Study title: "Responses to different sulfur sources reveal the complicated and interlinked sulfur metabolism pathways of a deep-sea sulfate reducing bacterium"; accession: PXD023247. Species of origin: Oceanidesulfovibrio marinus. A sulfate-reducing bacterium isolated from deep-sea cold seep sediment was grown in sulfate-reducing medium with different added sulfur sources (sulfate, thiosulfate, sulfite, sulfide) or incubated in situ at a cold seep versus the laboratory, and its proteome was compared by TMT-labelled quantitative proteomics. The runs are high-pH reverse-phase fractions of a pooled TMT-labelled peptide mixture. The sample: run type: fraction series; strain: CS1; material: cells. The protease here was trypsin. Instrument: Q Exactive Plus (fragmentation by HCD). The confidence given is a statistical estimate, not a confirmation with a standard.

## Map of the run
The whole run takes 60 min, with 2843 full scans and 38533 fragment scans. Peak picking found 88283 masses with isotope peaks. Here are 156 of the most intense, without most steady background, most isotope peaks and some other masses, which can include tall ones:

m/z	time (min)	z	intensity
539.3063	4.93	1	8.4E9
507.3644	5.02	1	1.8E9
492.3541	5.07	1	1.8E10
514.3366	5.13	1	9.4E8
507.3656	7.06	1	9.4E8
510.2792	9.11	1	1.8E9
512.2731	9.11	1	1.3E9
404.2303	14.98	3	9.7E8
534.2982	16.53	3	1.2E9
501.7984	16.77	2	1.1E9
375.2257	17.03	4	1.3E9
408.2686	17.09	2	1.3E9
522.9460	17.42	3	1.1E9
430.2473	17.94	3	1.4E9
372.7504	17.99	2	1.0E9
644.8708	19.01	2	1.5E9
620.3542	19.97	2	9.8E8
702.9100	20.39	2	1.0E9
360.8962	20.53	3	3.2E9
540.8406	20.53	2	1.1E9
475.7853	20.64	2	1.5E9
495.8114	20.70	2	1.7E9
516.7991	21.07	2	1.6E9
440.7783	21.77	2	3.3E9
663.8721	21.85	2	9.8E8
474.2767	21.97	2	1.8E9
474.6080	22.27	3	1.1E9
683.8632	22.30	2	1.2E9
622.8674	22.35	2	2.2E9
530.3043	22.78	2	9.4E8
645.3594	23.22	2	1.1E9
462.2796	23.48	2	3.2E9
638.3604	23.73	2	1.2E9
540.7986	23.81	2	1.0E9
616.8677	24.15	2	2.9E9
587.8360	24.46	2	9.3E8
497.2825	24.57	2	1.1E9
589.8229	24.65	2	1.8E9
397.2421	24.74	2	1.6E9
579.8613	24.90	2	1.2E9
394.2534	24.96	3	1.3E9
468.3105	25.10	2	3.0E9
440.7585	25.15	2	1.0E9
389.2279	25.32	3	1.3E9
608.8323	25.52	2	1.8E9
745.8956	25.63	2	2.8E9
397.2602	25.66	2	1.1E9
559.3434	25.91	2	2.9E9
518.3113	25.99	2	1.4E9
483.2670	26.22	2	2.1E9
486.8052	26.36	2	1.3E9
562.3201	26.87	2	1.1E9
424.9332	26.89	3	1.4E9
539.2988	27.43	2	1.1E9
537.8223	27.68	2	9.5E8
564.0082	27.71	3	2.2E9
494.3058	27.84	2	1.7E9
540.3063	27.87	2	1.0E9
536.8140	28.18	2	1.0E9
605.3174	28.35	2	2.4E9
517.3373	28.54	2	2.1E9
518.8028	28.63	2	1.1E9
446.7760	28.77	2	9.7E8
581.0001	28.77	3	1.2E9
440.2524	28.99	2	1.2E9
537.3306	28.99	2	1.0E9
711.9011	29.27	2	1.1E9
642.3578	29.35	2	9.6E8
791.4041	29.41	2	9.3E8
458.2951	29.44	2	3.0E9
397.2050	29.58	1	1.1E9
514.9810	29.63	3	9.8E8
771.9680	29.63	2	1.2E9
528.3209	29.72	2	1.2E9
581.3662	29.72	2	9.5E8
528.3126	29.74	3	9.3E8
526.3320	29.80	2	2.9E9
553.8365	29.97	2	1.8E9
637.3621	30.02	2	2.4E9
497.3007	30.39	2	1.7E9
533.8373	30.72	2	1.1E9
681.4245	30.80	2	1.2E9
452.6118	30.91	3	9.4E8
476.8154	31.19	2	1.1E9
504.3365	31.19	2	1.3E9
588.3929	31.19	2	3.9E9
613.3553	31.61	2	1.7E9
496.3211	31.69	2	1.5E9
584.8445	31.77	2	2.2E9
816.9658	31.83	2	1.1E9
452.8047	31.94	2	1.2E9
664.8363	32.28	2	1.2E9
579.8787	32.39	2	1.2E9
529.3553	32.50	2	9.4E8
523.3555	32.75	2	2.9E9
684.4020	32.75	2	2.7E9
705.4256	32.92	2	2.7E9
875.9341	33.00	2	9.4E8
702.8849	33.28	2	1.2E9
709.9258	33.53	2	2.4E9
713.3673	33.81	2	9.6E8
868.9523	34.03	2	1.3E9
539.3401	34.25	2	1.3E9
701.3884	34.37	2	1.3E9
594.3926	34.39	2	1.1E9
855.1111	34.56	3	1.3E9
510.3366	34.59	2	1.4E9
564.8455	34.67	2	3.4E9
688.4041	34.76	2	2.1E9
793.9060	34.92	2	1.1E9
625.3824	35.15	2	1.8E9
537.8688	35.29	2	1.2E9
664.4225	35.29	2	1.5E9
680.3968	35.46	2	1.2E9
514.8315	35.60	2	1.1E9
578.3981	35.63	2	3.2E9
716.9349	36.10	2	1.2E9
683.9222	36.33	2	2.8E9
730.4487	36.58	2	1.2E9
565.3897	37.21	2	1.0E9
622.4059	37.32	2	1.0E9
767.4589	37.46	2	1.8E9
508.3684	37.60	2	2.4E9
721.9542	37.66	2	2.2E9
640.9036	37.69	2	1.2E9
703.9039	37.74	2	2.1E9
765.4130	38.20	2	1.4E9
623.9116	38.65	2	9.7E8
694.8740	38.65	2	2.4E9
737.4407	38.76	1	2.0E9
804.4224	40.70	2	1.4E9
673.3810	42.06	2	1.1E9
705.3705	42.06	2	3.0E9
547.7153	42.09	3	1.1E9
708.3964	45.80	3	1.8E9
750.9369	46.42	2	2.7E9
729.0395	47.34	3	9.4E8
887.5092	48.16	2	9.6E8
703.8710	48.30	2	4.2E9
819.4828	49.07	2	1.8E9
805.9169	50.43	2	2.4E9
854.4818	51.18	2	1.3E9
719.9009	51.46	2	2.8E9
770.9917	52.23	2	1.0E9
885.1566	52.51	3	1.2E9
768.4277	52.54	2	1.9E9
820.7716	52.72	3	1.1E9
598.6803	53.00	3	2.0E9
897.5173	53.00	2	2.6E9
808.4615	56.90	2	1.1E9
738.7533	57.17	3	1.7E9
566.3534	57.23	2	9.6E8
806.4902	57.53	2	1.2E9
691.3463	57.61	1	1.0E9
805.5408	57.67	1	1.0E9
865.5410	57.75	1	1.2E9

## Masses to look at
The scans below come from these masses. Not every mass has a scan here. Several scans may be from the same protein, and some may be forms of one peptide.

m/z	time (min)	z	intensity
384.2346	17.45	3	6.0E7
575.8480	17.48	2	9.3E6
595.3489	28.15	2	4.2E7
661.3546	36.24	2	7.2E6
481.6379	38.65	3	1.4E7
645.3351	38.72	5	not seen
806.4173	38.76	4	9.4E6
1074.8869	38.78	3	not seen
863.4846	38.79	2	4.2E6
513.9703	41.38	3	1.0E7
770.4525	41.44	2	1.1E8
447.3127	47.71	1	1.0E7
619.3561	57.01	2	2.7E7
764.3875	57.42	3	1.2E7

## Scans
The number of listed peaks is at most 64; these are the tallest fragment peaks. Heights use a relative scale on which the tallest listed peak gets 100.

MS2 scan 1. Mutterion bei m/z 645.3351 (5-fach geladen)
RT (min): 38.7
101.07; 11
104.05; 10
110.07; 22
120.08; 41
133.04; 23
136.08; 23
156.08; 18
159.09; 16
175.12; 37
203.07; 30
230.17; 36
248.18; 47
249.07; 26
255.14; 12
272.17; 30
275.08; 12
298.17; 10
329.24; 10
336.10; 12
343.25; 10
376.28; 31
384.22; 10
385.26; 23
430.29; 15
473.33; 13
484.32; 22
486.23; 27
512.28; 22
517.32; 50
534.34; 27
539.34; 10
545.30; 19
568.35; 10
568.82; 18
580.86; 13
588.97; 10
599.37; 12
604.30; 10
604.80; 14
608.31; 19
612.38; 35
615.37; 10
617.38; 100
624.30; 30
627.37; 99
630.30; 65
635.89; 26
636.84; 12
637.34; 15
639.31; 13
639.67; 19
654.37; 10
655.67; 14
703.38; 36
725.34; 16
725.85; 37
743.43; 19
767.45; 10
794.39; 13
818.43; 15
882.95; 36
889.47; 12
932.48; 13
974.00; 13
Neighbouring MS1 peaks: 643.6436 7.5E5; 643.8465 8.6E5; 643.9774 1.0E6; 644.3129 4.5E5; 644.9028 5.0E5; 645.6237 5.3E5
Hits:
- [TMT6plex]-HLDTAIVRPDC[Carbamidomethyl]QEVTIC[Carbamidomethyl]NQMQVLPR	confident
Protein: Glutamate synthase (DQK91_01375, A0A6P1ZLE9)
Peak annotations: y1 at 175.12, y2 at 272.17, y3 at 385.26, y4 at 484.32, y5 at 612.38, y6 at 743.43, b3++ at 298.17, b5++ at 384.22, b8++ at 568.35, b12++ at 818.43, b13++ at 882.95, b13+++ at 588.97, b14++ at 932.48, b15+++ at 655.67, y2-NH3 at 255.14, b15-H2O++ at 974.00, immonium Q at 101.07, immonium M at 104.05, immonium H at 110.07, immonium C(cam) at 133.04, cleaved tag at 230.17

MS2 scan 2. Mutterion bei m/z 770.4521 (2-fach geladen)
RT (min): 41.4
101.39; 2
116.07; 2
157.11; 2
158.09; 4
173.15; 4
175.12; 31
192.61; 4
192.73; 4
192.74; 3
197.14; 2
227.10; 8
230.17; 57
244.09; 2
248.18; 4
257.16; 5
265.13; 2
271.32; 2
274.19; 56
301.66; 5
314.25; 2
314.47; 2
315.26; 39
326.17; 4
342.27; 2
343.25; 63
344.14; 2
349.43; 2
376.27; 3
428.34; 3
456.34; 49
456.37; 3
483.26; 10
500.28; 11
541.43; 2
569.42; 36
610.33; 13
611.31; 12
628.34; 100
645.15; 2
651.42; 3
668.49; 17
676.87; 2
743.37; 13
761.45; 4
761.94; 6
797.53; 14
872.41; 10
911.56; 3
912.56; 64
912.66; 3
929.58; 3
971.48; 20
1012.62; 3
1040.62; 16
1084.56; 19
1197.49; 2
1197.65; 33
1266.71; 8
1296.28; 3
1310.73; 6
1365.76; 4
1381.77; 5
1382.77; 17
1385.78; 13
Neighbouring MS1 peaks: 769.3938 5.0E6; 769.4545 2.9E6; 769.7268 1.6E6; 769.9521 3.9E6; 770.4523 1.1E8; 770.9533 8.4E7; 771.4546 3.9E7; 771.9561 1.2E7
Hits:
- [TMT6plex]-ILIVEDQPEVR	confident
Protein: Response regulator (DQK91_19400, A0A6P1ZAW0)
Peak annotations: y1 at 175.12, y2 at 274.19, y4 at 500.28, y5 at 628.34, y6 at 743.37, y7 at 872.41, y8 at 971.48, y9 at 1084.56, y10 at 1197.65, b1 at 343.25, b2 at 456.34, b3 at 569.42, b4 at 668.49, b5 at 797.53, b6 at 912.56, b7 at 1040.62, b9 at 1266.71, y1-H2O at 157.11, y1-NH3 at 158.09, y2-NH3 at 257.16, y4-NH3 at 483.26, y5-H2O at 610.33, y5-NH3 at 611.31, a1 at 315.26, a2 at 428.34, a3 at 541.43, a7 at 1012.62, prec-H2O++ at 761.45, int. PE at 227.10, int. DQ at 244.09, int. PEV at 326.17, int. VED at 344.14, cleaved tag at 230.17, prec-H2O++ isotope at 761.94

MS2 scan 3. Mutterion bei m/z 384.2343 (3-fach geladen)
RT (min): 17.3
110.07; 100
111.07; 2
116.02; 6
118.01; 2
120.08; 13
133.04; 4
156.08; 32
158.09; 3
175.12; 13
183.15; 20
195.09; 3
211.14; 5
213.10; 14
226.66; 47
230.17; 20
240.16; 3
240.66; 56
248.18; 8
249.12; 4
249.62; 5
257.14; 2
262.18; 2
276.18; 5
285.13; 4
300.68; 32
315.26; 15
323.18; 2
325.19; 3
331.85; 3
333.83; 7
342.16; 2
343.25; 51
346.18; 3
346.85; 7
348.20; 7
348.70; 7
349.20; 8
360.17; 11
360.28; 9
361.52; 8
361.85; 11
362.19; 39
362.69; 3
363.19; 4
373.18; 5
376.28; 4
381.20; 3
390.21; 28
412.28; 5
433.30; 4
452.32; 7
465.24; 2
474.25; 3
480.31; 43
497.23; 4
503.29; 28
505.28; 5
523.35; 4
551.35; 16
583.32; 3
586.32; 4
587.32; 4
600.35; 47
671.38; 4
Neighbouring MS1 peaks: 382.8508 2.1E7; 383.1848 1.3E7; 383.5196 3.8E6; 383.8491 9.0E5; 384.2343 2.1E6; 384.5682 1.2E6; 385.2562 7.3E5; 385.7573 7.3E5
Hits:
- [TMT6plex]-IHAPINTR	confident
Protein: Glucan biosynthesis protein D (DQK91_08530, A0A6P1ZII5)
Peak annotations: y1 at 175.12, y3 at 390.21, y4 at 503.29, y5 at 600.35, y5++ at 300.68, y6 at 671.38, b1 at 343.25, b2 at 480.31, b2++ at 240.66, b3 at 551.35, b3++ at 276.18, y1-NH3 at 158.09, y3-NH3 at 373.18, y5-NH3 at 583.32, a1 at 315.26, a2 at 452.32, a3 at 523.35, int. PI-CO at 183.15, int. PI at 211.14, int. PIN at 325.19, immonium H at 110.07, cleaved tag at 230.17

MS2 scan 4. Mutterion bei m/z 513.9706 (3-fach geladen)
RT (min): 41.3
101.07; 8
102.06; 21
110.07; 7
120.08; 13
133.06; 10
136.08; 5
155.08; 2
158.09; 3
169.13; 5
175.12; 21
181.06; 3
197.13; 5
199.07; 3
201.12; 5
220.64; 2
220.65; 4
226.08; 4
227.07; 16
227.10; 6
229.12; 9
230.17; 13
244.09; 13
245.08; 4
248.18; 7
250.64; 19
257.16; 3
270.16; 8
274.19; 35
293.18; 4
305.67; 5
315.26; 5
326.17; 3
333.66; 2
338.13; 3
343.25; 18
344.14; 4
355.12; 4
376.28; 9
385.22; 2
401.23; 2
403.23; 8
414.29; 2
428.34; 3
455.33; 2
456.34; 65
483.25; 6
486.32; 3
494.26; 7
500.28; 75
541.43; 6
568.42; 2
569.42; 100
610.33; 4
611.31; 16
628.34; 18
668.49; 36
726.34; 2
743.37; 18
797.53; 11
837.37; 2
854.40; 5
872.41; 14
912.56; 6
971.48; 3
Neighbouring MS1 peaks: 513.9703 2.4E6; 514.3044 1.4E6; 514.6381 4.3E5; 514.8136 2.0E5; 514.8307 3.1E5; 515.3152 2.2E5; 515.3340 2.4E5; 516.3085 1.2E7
Same neutral mass as scan 2, in a different charge state and at about the same time. The peaks in common include that scan's b6, y1, y2, y4, y5, y6, y7 and y8.
Hits:
- [TMT6plex]-ILIVEDQPEVR	confident
Protein: Response regulator (DQK91_19400, A0A6P1ZAW0)
Peak annotations: y1 at 175.12, y2 at 274.19, y3 at 403.23, y4 at 500.28, y4++ at 250.64, y5 at 628.34, y6 at 743.37, y7 at 872.41, y8 at 971.48, b1 at 343.25, b2 at 456.34, b3 at 569.42, b4 at 668.49, b5 at 797.53, b6 at 912.56, y1-NH3 at 158.09, y2-NH3 at 257.16, y3-H2O at 385.22, y4-NH3 at 483.25, y5-H2O at 610.33, y5-NH3 at 611.31, y5-H2O++ at 305.67, y6-NH3 at 726.34, y7-H2O at 854.40, a1 at 315.26, a2 at 428.34, a3 at 541.43, int. VE-CO at 201.12, int. ED-H2O at 227.07, int. PE at 227.10, int. VE at 229.12, int. DQ at 244.09, int. ED at 245.08, int. PEV at 326.17, int. VED at 344.14, immonium Q at 101.07, immonium E at 102.06, cleaved tag at 230.17

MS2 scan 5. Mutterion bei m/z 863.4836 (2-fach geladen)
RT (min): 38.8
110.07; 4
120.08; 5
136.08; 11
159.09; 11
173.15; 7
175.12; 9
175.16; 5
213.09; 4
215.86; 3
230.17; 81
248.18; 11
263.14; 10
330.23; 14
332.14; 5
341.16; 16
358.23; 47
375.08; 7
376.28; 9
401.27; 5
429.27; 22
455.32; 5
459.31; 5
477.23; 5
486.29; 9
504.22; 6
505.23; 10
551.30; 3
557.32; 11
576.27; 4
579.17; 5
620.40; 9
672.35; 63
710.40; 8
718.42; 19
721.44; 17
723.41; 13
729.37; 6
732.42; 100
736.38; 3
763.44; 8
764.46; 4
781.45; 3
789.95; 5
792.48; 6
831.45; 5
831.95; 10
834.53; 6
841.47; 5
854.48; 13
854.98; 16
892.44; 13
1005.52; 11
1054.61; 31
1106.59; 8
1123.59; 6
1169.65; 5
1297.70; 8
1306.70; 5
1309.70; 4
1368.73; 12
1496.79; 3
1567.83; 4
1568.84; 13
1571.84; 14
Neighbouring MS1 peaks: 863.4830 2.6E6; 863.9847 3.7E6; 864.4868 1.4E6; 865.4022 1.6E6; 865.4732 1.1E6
Hits:
- [TMT6plex]-QAGADGYITK[TMT6plex]PF	confident
Protein: Response regulator (DQK91_19400, A0A6P1ZAW0)
Peak annotations: y2 at 263.14, y3 at 620.40, y4 at 721.44, y5 at 834.53, y7 at 1054.61, y8 at 1169.65, y10 at 1297.70, y11 at 1368.73, b1 at 358.23, b2 at 429.27, b3 at 486.29, b4 at 557.32, b5 at 672.35, b6 at 729.37, b7 at 892.44, b8 at 1005.52, b10++ at 732.42, b10-H2O++ at 723.41, a1 at 330.23, a2 at 401.27, prec-H2O++ at 854.48, prec-NH3++ at 854.98, int. K[TMT6plex]P at 455.32, int. TK[TMT6plex] at 459.31, immonium F at 120.08, immonium Y at 136.08, cleaved tag at 230.17

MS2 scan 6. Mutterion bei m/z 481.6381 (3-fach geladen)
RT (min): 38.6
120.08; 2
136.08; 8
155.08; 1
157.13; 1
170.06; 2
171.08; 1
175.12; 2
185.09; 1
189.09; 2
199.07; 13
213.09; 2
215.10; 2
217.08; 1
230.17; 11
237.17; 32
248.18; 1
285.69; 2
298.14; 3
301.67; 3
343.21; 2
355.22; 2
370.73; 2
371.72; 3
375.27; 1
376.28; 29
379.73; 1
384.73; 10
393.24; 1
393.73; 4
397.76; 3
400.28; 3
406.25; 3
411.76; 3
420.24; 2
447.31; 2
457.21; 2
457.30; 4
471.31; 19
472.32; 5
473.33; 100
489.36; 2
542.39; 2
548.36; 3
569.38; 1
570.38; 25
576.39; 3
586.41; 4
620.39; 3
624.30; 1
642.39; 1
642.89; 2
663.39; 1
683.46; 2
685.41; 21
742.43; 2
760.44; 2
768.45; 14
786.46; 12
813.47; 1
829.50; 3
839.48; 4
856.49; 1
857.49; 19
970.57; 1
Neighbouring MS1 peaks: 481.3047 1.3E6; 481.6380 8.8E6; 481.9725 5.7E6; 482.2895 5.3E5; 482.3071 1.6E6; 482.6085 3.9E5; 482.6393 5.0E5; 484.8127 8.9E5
Hits:
- [TMT6plex]-GLAVDTALPK[TMT6plex]	confident
Protein: Glucan biosynthesis protein D (DQK91_08530, A0A6P1ZII5)
Peak annotations: y1 at 376.28, y2 at 473.33, y2++ at 237.17, y3 at 586.41, b2 at 400.28, b3 at 471.31, b4 at 570.38, b5 at 685.41, b6 at 786.46, b7 at 857.49, b8 at 970.57, y6-NH3 at 856.49, b6-H2O at 768.45, b7-H2O at 839.48, a4 at 542.39, a7 at 829.50, int. DT-CO at 189.09, int. DT-H2O at 199.07, int. VD at 215.10, int. DT at 217.08, cleaved tag at 230.17

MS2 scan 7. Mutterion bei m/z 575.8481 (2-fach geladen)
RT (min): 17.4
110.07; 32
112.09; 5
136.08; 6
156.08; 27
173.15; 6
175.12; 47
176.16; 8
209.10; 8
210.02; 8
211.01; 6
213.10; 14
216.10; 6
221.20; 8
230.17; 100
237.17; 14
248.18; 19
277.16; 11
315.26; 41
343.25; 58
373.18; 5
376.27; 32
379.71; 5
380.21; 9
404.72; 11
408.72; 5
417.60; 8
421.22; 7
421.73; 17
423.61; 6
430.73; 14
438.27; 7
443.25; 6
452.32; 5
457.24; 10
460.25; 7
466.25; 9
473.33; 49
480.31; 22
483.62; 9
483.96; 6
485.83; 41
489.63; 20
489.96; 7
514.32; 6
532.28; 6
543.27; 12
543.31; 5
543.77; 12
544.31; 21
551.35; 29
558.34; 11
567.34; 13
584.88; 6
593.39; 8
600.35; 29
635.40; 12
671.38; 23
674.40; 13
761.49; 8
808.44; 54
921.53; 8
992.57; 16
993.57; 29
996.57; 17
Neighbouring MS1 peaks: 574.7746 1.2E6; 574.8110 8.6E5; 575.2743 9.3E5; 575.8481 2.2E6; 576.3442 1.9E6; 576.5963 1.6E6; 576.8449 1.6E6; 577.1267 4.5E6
The same neutral mass as scan 3, at another charge and at about the same time. Shared peaks include that scan's b1, b2, b3, y1, y5 and y6.
Hits:
- [TMT6plex]-IHAPINTR	confident
Protein: Glucan biosynthesis protein D (DQK91_08530, A0A6P1ZII5)
Peak annotations: y1 at 175.12, y5 at 600.35, y6 at 671.38, y7 at 808.44, y7++ at 404.72, b1 at 343.25, b2 at 480.31, b3 at 551.35, b5 at 761.49, b6++ at 438.27, y3-NH3 at 373.18, a1 at 315.26, a2 at 452.32, prec-NH3++ at 567.34, immonium H at 110.07, immonium R-NH3 at 112.09, cleaved tag at 230.17

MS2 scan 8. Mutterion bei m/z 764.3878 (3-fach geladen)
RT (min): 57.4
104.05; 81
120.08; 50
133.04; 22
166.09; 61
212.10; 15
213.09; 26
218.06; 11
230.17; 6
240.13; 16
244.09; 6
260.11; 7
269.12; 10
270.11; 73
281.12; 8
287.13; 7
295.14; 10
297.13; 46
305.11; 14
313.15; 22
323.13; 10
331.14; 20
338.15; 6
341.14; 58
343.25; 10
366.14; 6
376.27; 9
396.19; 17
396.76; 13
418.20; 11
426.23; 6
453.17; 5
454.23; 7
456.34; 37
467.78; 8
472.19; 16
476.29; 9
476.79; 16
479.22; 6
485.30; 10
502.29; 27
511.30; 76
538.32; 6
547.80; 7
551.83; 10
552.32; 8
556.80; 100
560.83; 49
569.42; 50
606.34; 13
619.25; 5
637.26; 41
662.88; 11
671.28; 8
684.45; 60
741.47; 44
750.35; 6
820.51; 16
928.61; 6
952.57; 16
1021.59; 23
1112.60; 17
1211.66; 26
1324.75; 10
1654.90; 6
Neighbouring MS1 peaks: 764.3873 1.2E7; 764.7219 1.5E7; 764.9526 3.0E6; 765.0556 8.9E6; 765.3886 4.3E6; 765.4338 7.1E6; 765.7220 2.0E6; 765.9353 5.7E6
Hits:
- [TMT6plex]-LIIDGPNC[Carbamidomethyl]VIGC[Carbamidomethyl]LPDGAMF	confident
Protein: Glutamate synthase (DQK91_01375, A0A6P1ZLE9)
Peak annotations: y1 at 166.09, y2 at 297.13, y6 at 637.26, y7 at 750.35, b1 at 343.25, b2 at 456.34, b3 at 569.42, b4 at 684.45, b5 at 741.47, b7 at 952.57, b8 at 1112.60, b9 at 1211.66, b10 at 1324.75, b13 at 1654.90, y6-H2O at 619.25, b6-H2O at 820.51, int. PN at 212.10, int. PD at 213.09, int. GC[Carbamidomethyl] at 218.06, int. DGA at 244.09, int. C[Carbamidomethyl]V at 260.11, int. GPN at 269.12, int. DGP at 270.11, int. IGC[Carbamidomethyl] at 331.14, int. PDGA at 341.14, int. PDGAM at 472.19, immonium M at 104.05, immonium F at 120.08, immonium C(cam) at 133.04, cleaved tag at 230.17

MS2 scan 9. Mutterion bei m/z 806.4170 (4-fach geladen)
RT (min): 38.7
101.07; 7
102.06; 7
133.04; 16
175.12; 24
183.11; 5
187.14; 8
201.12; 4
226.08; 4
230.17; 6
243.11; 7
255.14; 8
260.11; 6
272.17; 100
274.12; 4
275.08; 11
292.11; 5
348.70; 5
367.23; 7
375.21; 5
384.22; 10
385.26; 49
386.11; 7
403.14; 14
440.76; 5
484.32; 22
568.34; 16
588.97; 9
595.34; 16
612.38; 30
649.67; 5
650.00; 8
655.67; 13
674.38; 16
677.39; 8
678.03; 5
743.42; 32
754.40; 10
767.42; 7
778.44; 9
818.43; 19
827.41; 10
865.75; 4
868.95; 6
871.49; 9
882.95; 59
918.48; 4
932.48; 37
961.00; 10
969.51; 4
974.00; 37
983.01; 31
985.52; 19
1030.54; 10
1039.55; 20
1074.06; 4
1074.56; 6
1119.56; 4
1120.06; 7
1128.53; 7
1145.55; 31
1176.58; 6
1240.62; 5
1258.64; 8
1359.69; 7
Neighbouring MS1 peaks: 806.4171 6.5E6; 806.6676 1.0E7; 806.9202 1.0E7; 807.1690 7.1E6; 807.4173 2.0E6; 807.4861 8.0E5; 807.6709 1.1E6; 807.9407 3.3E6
The same neutral mass as scan 1, at another charge and at about the same time. The peaks in common include that scan's b14++, b15+++, y1, y2, y3, y4, y5 and y6.
Hits:
- [TMT6plex]-HLDTAIVRPDC[Carbamidomethyl]QEVTIC[Carbamidomethyl]NQMQVLPR	confident
Protein: Glutamate synthase (DQK91_01375, A0A6P1ZLE9)
Peak annotations: y1 at 175.12, y2 at 272.17, y3 at 385.26, y4 at 484.32, y5 at 612.38, y6 at 743.42, y8 at 985.52, y9 at 1145.55, y10 at 1258.64, y11 at 1359.69, b1 at 367.23, b3 at 595.34, b4++ at 348.70, b5 at 767.42, b5++ at 384.22, b6++ at 440.76, b8++ at 568.34, b10++ at 674.38, b11++ at 754.40, b12++ at 818.43, b13++ at 882.95, b13+++ at 588.97, b14++ at 932.48, b15++ at 983.01, b15+++ at 655.67, b16++ at 1039.55, b17++ at 1119.56, b18++ at 1176.58, b19++ at 1240.62, b19+++ at 827.41, y2-NH3 at 255.14, y9-NH3 at 1128.53, b5-H2O++ at 375.21, b15-H2O++ at 974.00, b16-H2O++ at 1030.54, int. VT-H2O at 183.11, int. VT at 201.12, int. NQ at 243.11, int. QM at 260.11, int. IC[Carbamidomethyl] at 274.12, int. C[Carbamidomethyl]N at 275.08, int. C[Carbamidomethyl]NQ at 403.14, immonium Q at 101.07, immonium E at 102.06, immonium C(cam) at 133.04, cleaved tag at 230.17, b17++ isotope at 1120.06

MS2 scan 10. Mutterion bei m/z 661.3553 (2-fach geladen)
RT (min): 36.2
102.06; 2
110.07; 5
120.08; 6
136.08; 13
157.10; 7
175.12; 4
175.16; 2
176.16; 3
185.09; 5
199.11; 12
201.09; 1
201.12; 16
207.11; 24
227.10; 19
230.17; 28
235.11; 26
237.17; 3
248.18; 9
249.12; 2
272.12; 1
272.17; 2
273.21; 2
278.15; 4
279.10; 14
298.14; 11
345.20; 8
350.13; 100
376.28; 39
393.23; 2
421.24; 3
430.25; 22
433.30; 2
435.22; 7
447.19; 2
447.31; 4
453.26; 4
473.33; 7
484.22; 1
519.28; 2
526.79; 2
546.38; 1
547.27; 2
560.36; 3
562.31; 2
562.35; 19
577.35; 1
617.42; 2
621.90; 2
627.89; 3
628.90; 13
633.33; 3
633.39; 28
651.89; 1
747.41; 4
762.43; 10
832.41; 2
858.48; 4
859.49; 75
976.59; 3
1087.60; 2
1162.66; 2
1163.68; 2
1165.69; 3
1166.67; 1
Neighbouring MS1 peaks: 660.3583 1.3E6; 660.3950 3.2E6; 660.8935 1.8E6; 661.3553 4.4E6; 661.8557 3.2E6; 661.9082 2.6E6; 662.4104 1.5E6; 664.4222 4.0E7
Hits:
- AYDIPEAWK[TMT6plex]	confident
Protein: Glutamate synthase (DQK91_01375, A0A6P1ZLE9)
Peak annotations: y1 at 376.28, y2 at 562.35, y3 at 633.39, y4 at 762.43, y5 at 859.49, y5++ at 430.25, y7 at 1087.60, b2 at 235.11, b3 at 350.13, y5-H2O++ at 421.24, a2 at 207.11, int. PE-CO at 199.11, int. EA at 201.09, int. PE at 227.10, int. YD at 279.10, int. PEA at 298.14, int. PEAW at 484.22, immonium E at 102.06, immonium Y at 136.08, cleaved tag at 230.17

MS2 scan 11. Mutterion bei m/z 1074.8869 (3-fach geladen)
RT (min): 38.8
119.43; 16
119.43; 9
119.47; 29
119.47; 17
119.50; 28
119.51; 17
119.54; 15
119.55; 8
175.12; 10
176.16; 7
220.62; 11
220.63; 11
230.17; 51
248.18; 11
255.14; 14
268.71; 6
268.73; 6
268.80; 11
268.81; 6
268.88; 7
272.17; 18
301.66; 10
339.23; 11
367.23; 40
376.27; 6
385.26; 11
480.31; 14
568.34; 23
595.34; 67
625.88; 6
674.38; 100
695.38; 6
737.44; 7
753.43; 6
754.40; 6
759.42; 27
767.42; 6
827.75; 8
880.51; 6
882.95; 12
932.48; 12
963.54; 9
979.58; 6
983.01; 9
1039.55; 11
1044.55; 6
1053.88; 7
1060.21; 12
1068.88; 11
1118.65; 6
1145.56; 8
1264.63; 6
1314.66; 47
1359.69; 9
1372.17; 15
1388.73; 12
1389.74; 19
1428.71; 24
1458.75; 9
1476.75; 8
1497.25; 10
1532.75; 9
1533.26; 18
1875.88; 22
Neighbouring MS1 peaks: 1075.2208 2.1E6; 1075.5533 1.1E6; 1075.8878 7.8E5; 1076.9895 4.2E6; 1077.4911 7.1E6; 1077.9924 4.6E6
Same neutral mass as scan 9, at another charge and at about the same time. The peaks in common include that scan's b14++, b15++, b16++, y1, y2, y3, y9 and y11.
Hits:
- [TMT6plex]-HLDTAIVRPDC[Carbamidomethyl]QEVTIC[Carbamidomethyl]NQMQVLPR	confident
Protein: Glutamate synthase (DQK91_01375, A0A6P1ZLE9)
Peak annotations: y1 at 175.12, y2 at 272.17, y3 at 385.26, y9 at 1145.56, y11 at 1359.69, y12 at 1458.75, y15 at 1875.88, y22++ at 1314.66, y23++ at 1372.17, y24++ at 1428.71, b1 at 367.23, b2 at 480.31, b3 at 595.34, b5 at 767.42, b6 at 880.51, b7 at 979.58, b8++ at 568.34, b10++ at 674.38, b11++ at 754.40, b13++ at 882.95, b14++ at 932.48, b15++ at 983.01, b16++ at 1039.55, y2-NH3 at 255.14, b8-NH3 at 1118.65, a1 at 339.23, prec-H2O+++ at 1068.88, cleaved tag at 230.17

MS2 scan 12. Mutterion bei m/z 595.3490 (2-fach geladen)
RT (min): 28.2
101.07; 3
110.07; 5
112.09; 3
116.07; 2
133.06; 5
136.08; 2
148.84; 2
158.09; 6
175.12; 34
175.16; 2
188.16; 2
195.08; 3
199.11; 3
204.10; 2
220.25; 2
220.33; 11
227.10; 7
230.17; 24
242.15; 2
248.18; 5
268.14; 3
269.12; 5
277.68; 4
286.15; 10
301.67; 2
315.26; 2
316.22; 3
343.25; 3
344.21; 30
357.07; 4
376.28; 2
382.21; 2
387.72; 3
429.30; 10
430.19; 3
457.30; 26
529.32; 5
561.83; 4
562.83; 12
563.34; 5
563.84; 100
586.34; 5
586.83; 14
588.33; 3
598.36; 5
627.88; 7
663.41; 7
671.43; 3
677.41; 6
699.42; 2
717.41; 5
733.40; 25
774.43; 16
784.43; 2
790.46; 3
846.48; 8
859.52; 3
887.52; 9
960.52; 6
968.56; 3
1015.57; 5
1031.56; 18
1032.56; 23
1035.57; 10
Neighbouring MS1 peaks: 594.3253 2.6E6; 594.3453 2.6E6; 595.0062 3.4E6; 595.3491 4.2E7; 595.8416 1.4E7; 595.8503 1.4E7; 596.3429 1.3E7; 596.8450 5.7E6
Hits:
- [TMT6plex]-NLPYGLQR	confident
Protein: ABC transporter ATP-binding protein (E8L03_13480, A0ABX6NGW8)
Peak annotations: y1 at 175.12, y6 at 733.40, y7 at 846.48, b1 at 344.21, b2 at 457.30, b4 at 717.41, b5 at 774.43, b6 at 887.52, b7 at 1015.57, y1-NH3 at 158.09, y2-NH3 at 286.15, a1 at 316.22, a2 at 429.30, a6 at 859.52, prec-H2O++ at 586.34, prec-NH3++ at 586.83, immonium Q at 101.07, immonium R-NH3 at 112.09, immonium Y at 136.08, cleaved tag at 230.17

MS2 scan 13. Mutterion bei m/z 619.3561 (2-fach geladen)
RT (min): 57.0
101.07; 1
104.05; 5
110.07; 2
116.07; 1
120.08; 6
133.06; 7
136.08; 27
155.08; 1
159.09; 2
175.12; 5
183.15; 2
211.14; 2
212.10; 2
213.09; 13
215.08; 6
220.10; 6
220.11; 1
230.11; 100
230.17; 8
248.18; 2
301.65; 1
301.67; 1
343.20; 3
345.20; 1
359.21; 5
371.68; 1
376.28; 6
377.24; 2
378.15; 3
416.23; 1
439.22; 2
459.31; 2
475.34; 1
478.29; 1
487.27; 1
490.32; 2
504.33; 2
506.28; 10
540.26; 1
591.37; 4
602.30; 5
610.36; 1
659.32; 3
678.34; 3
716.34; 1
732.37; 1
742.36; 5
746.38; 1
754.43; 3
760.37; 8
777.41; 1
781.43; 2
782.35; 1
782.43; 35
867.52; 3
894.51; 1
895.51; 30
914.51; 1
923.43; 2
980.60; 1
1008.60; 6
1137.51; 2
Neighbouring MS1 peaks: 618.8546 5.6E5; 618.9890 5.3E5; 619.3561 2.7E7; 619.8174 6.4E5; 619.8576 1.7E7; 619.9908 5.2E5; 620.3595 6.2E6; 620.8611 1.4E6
Hits:
- [TMT6plex]-EFIYLLPN	confident
Protein: Glycosyltransferase family 2 protein (DQK91_07615, A0A6P1ZJT0)
Peak annotations: y1 at 133.06, y2 at 230.11, y3 at 343.20, b1 at 359.21, b2 at 506.28, b4 at 782.43, b5 at 895.51, b6 at 1008.60, y2-H2O at 212.10, y2-NH3 at 213.09, a2 at 478.29, a3 at 591.37, a4 at 754.43, a5 at 867.52, a6 at 980.60, int. LP-CO at 183.15, int. LP at 211.14, immonium F at 120.08, immonium Y at 136.08, cleaved tag at 230.17

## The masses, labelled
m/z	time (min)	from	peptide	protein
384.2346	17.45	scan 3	[TMT6plex]-IHAPINTR	Glucan biosynthesis protein D (A0A6P1ZII5)
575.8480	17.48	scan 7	[TMT6plex]-IHAPINTR	Glucan biosynthesis protein D (A0A6P1ZII5)
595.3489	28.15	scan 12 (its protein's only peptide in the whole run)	[TMT6plex]-NLPYGLQR	ABC transporter ATP-binding protein (A0ABX6NGW8) (rests on one peptide)
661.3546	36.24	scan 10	AYDIPEAWK[TMT6plex]	Glutamate synthase (A0A6P1ZLE9)
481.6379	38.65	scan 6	[TMT6plex]-GLAVDTALPK[TMT6plex]	Glucan biosynthesis protein D (A0A6P1ZII5)
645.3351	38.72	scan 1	[TMT6plex]-HLDTAIVRPDC[Carbamidomethyl]QEVTIC[Carbamidomethyl]NQMQVLPR	Glutamate synthase (A0A6P1ZLE9)
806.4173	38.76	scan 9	[TMT6plex]-HLDTAIVRPDC[Carbamidomethyl]QEVTIC[Carbamidomethyl]NQMQVLPR	Glutamate synthase (A0A6P1ZLE9)
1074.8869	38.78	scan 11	[TMT6plex]-HLDTAIVRPDC[Carbamidomethyl]QEVTIC[Carbamidomethyl]NQMQVLPR	Glutamate synthase (A0A6P1ZLE9)
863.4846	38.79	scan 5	[TMT6plex]-QAGADGYITK[TMT6plex]PF	Response regulator (A0A6P1ZAW0)
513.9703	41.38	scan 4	[TMT6plex]-ILIVEDQPEVR	Response regulator (A0A6P1ZAW0)
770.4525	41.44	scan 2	[TMT6plex]-ILIVEDQPEVR	Response regulator (A0A6P1ZAW0)
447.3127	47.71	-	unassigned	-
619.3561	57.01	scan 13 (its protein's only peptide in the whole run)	[TMT6plex]-EFIYLLPN	Glycosyltransferase family 2 protein (A0A6P1ZJT0) (rests on one peptide)
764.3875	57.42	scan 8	[TMT6plex]-LIIDGPNC[Carbamidomethyl]VIGC[Carbamidomethyl]LPDGAMF	Glutamate synthase (A0A6P1ZLE9)

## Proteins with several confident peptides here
- Scans 1, 8, 9, 10 and 11: 3 peptides of Glutamate synthase (DQK91_01375, A0A6P1ZLE9). These scans cover residues 103-111, 286-304 and 350-374 of its 376 residues.
- Scans 2, 4 and 5: 2 peptides of Response regulator (DQK91_19400, A0A6P1ZAW0). These scans cover residues 4-14 and 96-107 of its 122 residues.
- Scans 3, 6 and 7: 2 peptides of Glucan biosynthesis protein D (DQK91_08530, A0A6P1ZII5). These scans cover residues 156-163 and 193-202 of its 544 residues.